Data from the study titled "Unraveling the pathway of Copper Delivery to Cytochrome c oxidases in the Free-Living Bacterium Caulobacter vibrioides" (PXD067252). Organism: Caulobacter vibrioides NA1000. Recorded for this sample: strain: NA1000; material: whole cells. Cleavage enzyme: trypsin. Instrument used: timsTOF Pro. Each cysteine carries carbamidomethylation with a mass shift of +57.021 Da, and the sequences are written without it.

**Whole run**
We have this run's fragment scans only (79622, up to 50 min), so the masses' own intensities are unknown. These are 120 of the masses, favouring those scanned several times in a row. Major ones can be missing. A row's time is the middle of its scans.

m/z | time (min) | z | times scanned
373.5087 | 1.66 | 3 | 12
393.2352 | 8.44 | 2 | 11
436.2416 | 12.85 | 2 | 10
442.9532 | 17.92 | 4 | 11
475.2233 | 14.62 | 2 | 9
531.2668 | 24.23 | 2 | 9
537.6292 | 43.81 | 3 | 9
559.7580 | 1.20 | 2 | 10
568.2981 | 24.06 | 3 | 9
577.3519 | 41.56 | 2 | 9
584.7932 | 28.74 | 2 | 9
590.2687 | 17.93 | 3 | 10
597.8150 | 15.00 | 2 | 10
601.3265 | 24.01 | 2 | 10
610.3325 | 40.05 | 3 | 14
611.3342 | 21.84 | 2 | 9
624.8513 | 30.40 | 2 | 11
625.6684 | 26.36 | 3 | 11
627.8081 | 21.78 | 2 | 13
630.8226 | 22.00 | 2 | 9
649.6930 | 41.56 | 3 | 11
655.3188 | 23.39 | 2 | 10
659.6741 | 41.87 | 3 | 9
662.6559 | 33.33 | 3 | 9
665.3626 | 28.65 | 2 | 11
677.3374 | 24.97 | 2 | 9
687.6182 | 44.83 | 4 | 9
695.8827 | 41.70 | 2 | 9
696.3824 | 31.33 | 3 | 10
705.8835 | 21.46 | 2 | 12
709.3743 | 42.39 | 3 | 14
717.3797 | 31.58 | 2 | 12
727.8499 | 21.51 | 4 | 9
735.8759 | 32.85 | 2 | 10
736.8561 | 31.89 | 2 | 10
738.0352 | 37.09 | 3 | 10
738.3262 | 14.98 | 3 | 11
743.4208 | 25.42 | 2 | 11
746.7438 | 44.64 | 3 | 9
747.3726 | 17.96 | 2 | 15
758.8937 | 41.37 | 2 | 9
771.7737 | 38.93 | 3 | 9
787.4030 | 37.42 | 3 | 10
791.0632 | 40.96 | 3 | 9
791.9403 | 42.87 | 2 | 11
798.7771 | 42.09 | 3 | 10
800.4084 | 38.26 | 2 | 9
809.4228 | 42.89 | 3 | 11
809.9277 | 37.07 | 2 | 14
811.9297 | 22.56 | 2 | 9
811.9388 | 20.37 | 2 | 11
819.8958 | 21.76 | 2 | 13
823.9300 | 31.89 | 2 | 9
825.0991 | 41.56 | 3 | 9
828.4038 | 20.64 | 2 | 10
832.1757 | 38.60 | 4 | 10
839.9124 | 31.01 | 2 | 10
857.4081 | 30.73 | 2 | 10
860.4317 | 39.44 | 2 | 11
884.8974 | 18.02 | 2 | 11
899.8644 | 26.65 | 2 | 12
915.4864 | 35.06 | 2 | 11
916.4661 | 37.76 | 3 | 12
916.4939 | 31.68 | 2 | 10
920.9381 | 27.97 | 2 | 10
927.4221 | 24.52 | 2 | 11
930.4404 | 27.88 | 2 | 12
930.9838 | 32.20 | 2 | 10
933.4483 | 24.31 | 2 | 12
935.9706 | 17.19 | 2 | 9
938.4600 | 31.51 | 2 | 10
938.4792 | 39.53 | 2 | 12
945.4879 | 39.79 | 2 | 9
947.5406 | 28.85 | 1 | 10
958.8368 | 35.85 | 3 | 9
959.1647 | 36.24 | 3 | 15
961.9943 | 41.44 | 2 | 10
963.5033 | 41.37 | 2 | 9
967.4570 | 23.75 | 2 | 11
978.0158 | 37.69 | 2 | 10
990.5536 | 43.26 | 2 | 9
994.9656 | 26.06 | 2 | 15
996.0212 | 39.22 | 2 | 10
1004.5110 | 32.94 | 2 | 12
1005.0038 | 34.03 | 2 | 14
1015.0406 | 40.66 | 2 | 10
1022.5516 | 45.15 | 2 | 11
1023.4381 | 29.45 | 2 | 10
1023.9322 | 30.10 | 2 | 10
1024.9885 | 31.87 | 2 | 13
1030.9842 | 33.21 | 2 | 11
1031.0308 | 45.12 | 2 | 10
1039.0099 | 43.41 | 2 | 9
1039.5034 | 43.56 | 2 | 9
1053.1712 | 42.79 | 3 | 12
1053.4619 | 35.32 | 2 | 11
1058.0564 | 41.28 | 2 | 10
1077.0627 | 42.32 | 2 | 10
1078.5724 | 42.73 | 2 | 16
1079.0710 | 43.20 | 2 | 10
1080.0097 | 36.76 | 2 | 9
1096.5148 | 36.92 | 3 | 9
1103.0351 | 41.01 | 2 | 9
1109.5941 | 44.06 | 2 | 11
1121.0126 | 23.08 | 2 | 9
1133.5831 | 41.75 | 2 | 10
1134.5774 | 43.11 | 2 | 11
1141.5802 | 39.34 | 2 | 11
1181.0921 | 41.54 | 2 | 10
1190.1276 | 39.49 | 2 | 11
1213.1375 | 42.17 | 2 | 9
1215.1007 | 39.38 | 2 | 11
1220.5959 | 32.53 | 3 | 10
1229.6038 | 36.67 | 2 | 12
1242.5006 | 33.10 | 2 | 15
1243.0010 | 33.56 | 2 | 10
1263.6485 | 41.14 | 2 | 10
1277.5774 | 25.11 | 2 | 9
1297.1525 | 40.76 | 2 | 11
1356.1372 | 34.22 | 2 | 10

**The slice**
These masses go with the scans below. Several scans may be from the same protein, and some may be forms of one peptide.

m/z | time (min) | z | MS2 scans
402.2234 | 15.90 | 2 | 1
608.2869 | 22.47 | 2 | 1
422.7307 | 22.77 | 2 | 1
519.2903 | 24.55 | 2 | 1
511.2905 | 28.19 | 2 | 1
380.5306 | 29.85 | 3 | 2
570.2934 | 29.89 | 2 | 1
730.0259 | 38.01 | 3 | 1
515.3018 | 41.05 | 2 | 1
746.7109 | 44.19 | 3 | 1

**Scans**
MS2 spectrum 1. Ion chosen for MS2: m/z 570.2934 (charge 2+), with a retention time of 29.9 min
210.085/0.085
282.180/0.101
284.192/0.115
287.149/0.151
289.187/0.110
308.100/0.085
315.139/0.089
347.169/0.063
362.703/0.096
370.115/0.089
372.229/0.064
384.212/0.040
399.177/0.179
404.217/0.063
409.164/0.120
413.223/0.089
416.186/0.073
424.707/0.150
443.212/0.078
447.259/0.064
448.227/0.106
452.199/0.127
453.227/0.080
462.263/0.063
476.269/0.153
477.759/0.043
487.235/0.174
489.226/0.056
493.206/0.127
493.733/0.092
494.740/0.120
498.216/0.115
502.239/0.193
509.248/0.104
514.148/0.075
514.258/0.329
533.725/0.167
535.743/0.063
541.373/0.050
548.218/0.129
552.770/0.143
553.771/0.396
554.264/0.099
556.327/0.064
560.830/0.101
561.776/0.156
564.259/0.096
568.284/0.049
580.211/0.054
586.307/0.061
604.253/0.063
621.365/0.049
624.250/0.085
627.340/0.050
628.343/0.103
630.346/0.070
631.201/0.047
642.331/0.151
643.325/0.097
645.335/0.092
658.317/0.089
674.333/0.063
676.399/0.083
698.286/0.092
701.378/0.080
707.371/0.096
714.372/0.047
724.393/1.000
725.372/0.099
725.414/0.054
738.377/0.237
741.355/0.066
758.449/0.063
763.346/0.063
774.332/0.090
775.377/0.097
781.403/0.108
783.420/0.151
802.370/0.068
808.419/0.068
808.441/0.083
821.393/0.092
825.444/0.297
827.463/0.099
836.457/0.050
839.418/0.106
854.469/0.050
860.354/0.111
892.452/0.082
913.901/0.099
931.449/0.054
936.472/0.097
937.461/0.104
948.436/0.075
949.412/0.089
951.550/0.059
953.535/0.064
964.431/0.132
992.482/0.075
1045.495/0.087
Candidate sequences:
#1 WQTPLAHMR	99%
Peak labels: 724.393 [y6], 514.258 [y4], 825.444 [y7], 561.776 [prec-NH3++], 287.149 [a2], 282.180 [int PLA], 936.472 [y8-NH3], 362.703 [y6++], 707.371 [y6-NH3], 315.139 [b2], 413.223 [y7++], 453.227 [int LAHM], 443.212 [y3], 948.436 [b8-NH3], 416.186 [b3], 808.419 [y7-NH3], 404.217 [y7-H2O++], 627.340 [y5]

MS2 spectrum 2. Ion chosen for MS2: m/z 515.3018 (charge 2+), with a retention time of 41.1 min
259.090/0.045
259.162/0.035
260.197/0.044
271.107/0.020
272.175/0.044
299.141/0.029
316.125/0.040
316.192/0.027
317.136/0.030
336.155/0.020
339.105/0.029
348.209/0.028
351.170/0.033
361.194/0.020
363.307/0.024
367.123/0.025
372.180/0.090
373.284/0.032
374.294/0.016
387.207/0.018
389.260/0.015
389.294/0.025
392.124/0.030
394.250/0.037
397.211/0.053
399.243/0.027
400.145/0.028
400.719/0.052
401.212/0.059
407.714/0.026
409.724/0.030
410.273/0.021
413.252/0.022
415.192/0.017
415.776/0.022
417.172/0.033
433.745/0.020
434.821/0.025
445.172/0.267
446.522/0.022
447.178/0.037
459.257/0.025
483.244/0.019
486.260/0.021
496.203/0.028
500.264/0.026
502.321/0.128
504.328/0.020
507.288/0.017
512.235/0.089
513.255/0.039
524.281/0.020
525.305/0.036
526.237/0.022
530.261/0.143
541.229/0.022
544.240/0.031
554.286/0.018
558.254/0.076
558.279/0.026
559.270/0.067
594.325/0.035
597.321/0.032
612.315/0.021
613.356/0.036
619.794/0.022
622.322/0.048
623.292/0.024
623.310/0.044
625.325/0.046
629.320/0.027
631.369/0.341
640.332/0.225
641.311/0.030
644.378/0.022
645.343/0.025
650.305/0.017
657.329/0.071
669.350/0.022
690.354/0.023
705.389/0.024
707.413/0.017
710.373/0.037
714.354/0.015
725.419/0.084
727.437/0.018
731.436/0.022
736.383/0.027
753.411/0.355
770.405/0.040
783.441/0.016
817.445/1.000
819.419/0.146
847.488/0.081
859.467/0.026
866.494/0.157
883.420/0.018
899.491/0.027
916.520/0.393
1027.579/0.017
Candidate sequences:
#1 IVWEEILK	99%
Peak labels: 817.445 [y6], 916.520 [y7], 631.369 [y5], 445.172 [int WEE], 502.321 [y4], 372.180 [int EEI], 657.329 [b5], 400.719 [y6-NH3++], 260.197 [y2], 770.405 [b6], 613.356 [y5-H2O], 373.284 [y3], 544.240 [int VWEE], 316.192 [y5++], 399.243 [b3], 899.491 [y7-NH3]

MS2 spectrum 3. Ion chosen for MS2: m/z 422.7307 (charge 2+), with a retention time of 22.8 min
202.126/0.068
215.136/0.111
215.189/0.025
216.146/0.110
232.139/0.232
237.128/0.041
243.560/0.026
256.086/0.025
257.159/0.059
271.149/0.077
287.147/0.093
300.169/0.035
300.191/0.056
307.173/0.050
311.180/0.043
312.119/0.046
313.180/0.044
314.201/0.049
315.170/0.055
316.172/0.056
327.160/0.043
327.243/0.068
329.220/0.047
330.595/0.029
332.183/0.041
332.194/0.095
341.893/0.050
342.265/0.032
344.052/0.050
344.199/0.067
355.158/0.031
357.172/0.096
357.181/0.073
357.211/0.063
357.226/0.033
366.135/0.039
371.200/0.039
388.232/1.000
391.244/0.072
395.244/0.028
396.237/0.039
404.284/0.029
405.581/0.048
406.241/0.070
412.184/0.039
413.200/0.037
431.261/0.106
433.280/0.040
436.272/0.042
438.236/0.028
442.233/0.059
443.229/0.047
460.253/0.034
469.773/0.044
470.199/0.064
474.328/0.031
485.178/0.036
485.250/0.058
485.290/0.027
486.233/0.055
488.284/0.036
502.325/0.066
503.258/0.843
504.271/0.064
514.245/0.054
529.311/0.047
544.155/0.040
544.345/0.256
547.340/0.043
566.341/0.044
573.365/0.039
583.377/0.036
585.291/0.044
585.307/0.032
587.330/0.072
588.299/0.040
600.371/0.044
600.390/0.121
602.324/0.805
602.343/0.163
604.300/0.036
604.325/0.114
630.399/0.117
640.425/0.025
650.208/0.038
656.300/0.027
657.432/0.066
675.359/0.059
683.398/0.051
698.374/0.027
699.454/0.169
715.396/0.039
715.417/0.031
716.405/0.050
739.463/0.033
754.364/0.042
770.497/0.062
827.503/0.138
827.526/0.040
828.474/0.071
Candidate sequences:
#1 ELVDGVGR	99%
Peak labels: 388.232 [y4], 503.258 [y5], 602.324 [y6], 232.139 [y2], 215.136 [a2], 485.250 [y5-H2O], 486.233 [y5-NH3], 514.245 [b5], 371.200 [y4-NH3], 585.307 [y6-NH3], 715.417 [y7], 698.374 [y7-NH3]
Likely co-fragmented peptide: NALLVQGK (2+, m/z 421.76): 332.194 [y3], 431.261 [y4], 544.345 [y5], 657.432 [y6]

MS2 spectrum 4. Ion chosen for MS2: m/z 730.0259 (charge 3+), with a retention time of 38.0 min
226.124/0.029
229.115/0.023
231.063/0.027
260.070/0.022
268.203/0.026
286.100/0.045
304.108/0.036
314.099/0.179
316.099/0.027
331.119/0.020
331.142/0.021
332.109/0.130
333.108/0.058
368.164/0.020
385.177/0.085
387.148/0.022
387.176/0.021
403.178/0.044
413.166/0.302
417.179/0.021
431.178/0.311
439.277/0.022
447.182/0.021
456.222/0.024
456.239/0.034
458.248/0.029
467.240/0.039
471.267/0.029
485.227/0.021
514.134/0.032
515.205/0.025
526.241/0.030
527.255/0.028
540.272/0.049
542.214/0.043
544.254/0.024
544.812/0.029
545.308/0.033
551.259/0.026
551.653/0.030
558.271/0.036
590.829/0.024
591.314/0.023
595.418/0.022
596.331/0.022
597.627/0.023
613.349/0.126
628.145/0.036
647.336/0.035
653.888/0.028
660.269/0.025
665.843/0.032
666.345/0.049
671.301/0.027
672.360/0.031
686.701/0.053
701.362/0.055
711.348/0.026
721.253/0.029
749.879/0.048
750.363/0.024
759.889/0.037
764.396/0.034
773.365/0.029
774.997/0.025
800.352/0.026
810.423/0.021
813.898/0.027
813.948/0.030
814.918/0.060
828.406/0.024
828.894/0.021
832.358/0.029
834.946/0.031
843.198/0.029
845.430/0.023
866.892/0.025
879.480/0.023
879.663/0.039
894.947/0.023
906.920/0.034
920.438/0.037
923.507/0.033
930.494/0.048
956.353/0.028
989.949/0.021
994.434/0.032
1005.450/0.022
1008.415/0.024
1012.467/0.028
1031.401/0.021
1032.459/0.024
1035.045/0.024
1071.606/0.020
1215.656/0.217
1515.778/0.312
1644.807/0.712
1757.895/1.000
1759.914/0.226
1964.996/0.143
Candidate sequences:
#1 DDTVIENADQFIVDRPNAR	99%
Peak labels: 1757.895 [y15], 1644.807 [y14], 1515.778 [y13], 431.178 [b4], 413.166 [b4-H2O], 1215.656 [y10], 314.099 [b3-H2O], 332.109 [b3], 613.349 [y5], 701.362 [y12++], 666.345 [y11++ isotope], 749.879 [y13-NH3++], 304.108 [a3], 923.507 [y8-NH3], 665.843 [y11++], 526.241 [b5-H2O], 231.063 [b2], 813.898 [y14-H2O++], 711.348 [y6-NH3], 544.254 [b5], 596.331 [y5-NH3], 810.423 [y7-NH3]

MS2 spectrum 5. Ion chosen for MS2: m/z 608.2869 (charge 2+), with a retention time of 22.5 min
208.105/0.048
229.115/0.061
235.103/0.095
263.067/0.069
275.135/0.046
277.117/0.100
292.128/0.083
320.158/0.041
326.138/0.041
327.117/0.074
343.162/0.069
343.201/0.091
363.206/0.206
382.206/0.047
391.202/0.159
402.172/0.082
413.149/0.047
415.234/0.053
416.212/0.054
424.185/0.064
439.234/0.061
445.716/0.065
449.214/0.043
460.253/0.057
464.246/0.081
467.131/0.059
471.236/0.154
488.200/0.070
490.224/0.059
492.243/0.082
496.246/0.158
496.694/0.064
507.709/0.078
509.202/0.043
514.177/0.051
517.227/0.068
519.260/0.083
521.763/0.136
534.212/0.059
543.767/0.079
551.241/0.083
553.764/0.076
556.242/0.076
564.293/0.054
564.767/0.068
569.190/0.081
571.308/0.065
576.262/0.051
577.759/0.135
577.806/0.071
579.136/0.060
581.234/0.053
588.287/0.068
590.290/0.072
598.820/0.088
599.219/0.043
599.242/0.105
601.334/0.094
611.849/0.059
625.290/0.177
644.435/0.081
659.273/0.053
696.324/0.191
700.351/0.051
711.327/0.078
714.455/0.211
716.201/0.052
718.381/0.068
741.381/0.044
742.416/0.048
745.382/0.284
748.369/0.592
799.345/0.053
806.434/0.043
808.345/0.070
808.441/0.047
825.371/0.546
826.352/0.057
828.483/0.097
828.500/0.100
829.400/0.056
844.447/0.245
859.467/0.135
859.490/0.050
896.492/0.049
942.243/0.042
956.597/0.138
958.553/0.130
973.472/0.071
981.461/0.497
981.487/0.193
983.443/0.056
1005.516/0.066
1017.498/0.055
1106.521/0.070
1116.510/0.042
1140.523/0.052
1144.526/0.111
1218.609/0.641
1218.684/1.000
Candidate sequences:
#1 AYGVEAEGTYR	99%
Peak labels: 825.371 [y7], 981.461 [y9], 696.324 [y6], 625.290 [y5], 391.202 [b4], 496.246 [y4], 1144.526 [y10], 235.103 [b2], 292.128 [b3], 808.345 [y7-NH3], 439.234 [y3]

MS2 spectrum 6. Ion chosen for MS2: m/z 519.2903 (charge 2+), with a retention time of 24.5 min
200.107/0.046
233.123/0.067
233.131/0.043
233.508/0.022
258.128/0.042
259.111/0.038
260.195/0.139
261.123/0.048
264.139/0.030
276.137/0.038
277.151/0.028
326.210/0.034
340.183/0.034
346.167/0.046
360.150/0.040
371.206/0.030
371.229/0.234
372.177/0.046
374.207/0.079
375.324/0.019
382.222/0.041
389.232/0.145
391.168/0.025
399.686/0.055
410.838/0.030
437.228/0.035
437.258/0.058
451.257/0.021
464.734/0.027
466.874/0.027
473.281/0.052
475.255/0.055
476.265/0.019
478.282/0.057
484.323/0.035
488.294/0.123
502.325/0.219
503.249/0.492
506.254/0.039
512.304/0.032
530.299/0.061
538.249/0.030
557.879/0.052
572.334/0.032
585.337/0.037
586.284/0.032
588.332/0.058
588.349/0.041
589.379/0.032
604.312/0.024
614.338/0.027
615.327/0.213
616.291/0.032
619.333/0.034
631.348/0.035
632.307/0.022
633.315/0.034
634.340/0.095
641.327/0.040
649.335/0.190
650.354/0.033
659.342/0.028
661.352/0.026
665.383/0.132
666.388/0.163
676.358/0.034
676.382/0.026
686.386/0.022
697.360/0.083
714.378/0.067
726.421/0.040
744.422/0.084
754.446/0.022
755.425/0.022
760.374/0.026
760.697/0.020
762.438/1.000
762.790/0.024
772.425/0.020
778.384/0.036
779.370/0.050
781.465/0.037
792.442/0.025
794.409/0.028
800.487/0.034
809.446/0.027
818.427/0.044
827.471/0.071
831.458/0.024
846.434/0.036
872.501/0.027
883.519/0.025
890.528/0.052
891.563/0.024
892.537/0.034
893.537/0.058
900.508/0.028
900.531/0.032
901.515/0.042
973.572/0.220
Candidate sequences:
#1 M(ox)KPYIELK	99%
Peak labels: 762.438 [y6], 503.249 [int PYIE], 371.229 [y3-H2O], 502.325 [y4], 649.335 [b5], 389.232 [y3], 260.195 [y2], 665.383 [y5], 744.422 [y6-H2O], 374.207 [int PYI], 714.378 [b6-CH4SO], 437.258 [y7-NH3++], 890.528 [y7], 258.128 [b2-H2O], 259.111 [b2-NH3], 276.137 [b2], 585.337 [b5-CH4SO], 778.384 [b6], 437.228 [b7-H2O++], 760.374 [b6-H2O], 632.307 [b5-NH3]

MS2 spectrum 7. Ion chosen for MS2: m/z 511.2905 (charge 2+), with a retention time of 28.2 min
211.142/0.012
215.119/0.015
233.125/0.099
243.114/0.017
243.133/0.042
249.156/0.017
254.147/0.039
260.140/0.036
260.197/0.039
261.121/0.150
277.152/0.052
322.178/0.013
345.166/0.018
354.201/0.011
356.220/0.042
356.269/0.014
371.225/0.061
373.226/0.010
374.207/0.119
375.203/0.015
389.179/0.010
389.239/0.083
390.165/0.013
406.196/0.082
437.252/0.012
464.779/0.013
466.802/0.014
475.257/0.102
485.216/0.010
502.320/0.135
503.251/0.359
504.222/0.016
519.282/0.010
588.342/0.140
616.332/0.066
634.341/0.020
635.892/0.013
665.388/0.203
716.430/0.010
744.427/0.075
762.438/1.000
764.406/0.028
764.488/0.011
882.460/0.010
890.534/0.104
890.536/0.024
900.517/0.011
Compared with scan 6, the neutral mass is about 16.00 Da lighter. The peaks in common include scan 6's y2, y3, y4, y5, y6 and y7. Moved by the same mass: scan 6's b2 to 260.140.
Candidate sequences:
#1 MKPYIELK	99%
Peak labels: 762.438 [y6], 503.251 [int PYIE], 665.388 [y5], 261.121 [int PY], 502.320 [y4], 374.207 [int PYI], 890.534 [y7], 389.239 [y3], 406.196 [int YIE], 744.427 [y6-H2O], 616.332 [int PYIEL], 371.225 [y3-H2O], 277.152 [int YI], 243.133 [int IE], 356.220 [int IEL], 260.197 [y2], 260.140 [b2], 243.114 [b2-NH3], 437.252 [y7-NH3++], 519.282 [int YIEL]

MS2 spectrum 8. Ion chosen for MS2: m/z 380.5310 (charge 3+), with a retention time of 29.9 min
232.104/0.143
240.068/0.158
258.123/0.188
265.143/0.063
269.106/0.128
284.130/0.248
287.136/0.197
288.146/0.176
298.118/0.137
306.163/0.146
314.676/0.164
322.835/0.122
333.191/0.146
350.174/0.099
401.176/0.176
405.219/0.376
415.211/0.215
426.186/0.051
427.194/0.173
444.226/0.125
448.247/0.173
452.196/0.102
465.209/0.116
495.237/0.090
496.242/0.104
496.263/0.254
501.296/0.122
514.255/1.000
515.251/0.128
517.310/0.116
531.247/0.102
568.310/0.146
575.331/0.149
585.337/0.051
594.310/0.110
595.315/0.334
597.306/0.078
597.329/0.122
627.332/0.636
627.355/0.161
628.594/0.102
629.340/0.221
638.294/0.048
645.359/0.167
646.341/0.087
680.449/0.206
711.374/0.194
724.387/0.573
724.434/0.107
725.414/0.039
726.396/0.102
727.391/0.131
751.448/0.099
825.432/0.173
The same neutral mass as scan 1, in a different charge state and at about the same time. The peaks in common include that scan's y4, y5, y6 and y7.
Candidate sequences:
#1 WQTPLAHMR	99%
Peak labels: 514.255 [y4], 627.332 [y5], 724.387 [y6], 288.146 [y2-H2O], 825.432 [y7], 306.163 [y2], 298.118 [b2-NH3], 496.242 [y4-H2O], 495.237 [b4-H2O], 426.186 [y3-NH3]

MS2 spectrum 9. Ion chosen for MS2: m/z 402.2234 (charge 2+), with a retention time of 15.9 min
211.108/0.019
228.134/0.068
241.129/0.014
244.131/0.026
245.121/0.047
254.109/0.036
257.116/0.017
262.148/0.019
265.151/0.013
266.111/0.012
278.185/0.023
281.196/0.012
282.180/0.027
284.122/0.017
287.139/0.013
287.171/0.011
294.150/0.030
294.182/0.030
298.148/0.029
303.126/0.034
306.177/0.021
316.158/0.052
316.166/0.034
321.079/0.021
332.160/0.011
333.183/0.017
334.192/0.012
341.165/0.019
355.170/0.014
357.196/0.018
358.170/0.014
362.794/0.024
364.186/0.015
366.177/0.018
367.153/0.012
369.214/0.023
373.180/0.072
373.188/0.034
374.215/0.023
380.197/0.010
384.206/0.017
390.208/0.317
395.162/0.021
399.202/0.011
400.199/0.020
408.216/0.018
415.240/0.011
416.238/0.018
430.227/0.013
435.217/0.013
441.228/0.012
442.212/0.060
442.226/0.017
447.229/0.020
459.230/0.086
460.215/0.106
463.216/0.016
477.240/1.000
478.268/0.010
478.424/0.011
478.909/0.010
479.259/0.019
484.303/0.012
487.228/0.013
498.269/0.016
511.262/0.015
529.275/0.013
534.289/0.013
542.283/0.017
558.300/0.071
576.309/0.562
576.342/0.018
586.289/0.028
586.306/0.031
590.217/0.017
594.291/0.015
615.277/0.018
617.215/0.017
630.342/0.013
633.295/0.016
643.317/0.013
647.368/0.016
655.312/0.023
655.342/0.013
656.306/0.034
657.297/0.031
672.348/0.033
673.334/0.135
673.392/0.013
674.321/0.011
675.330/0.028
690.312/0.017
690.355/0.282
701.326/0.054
Candidate sequences:
#1 LNVSGASR	99%
Peak labels: 477.240 [y5], 576.309 [y6], 390.208 [y4], 690.355 [y7], 673.334 [y7-NH3], 460.215 [y5-NH3], 459.230 [y5-H2O], 373.180 [y4-NH3], 558.300 [y6-H2O], 228.134 [b2], 316.158 [y3-NH3], 245.121 [y2-NH3], 303.126 [int SGAS], 672.348 [y7-H2O], 211.108 [b2-NH3], 262.148 [y2], 333.183 [y3], 542.283 [b6], 358.170 [int NVSG]

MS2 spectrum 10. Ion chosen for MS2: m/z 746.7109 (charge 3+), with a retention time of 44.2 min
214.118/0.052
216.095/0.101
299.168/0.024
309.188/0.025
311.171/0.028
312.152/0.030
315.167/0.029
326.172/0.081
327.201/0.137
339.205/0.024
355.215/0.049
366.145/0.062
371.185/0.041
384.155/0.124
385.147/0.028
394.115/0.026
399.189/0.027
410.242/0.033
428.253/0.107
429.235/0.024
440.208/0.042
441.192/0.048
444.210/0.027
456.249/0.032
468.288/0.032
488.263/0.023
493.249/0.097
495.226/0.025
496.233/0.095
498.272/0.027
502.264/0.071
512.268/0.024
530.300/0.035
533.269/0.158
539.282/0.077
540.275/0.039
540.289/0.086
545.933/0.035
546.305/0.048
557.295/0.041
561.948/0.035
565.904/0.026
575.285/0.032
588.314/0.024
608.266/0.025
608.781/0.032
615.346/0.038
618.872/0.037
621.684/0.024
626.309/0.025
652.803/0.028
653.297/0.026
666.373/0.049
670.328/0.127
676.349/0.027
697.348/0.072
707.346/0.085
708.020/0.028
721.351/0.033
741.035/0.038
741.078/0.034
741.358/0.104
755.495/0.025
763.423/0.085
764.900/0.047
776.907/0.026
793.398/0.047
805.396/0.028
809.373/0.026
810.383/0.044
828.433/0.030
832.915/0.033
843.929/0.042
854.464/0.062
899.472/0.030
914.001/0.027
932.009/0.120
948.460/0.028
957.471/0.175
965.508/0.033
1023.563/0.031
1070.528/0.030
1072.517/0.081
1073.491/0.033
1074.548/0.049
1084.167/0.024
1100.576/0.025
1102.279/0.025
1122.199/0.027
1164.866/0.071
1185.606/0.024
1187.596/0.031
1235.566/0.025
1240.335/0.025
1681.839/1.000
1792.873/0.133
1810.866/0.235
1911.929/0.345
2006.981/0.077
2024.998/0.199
Candidate sequences:
#1 VNLTEPGNDLISMLAHGEATR	99%
Peak labels: 1681.839 [y16], 1911.929 [y18], 1810.866 [y17], 2024.998 [y19], 533.269 [y5], 327.201 [b3], 1792.873 [y17-H2O], 670.328 [y6], 384.155 [int PGND], 428.253 [b4], 741.358 [y7], 493.249 [y9++], 1072.517 [y10], 2006.981 [y19-H2O], 539.282 [b5-H2O], 854.464 [y8], 214.118 [b2], 371.185 [y7++], 557.295 [b5], 540.275 [b5-NH3], 741.035 [prec-NH3+++], 832.915 [y16-NH3++], 410.242 [b4-H2O], 456.249 [int NDLI], 653.297 [y6-NH3], 309.188 [b3-H2O], 1185.606 [y11], 429.235 [int DLIS]

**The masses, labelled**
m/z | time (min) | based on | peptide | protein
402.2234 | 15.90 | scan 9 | LNVSGASR | Uncharacterized protein (A0A0H3C6S9)
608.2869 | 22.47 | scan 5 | AYGVEAEGTYR | TonB-dependent receptor (A0A0H3CC95)
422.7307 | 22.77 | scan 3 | ELVDGVGR | UDP-glucose 4-epimerase (A0A0H3CAI7)
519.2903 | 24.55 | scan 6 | M(ox)KPYIELK | Uncharacterized protein (A0A0H3C6S9)
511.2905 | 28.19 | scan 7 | MKPYIELK | Uncharacterized protein (A0A0H3C6S9)
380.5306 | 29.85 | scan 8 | WQTPLAHMR | Cytochrome p450 (A0A0H3C2M5)
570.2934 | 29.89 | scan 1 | WQTPLAHMR | Cytochrome p450 (A0A0H3C2M5)
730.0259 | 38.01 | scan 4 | DDTVIENADQFIVDRPNAR | Cytochrome p450 (A0A0H3C2M5)
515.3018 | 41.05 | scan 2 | IVWEEILK | Cytochrome p450 (A0A0H3C2M5)
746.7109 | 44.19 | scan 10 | VNLTEPGNDLISMLAHGEATR | Cytochrome p450 (A0A0H3C2M5)

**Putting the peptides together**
- Scans 1, 2, 4, 8 and 10: 4 peptides of Cytochrome p450 (CCNA_00061, A0A0H3C2M5). These scans cover residues 222-242, 302-310, 340-358 and 382-389 of its 422 residues.
- Scans 6, 7 and 9: 2 peptides of Uncharacterized protein (CCNA_01505, A0A0H3C6S9). These scans cover residues 1-8 and 74-81 of its 100 residues.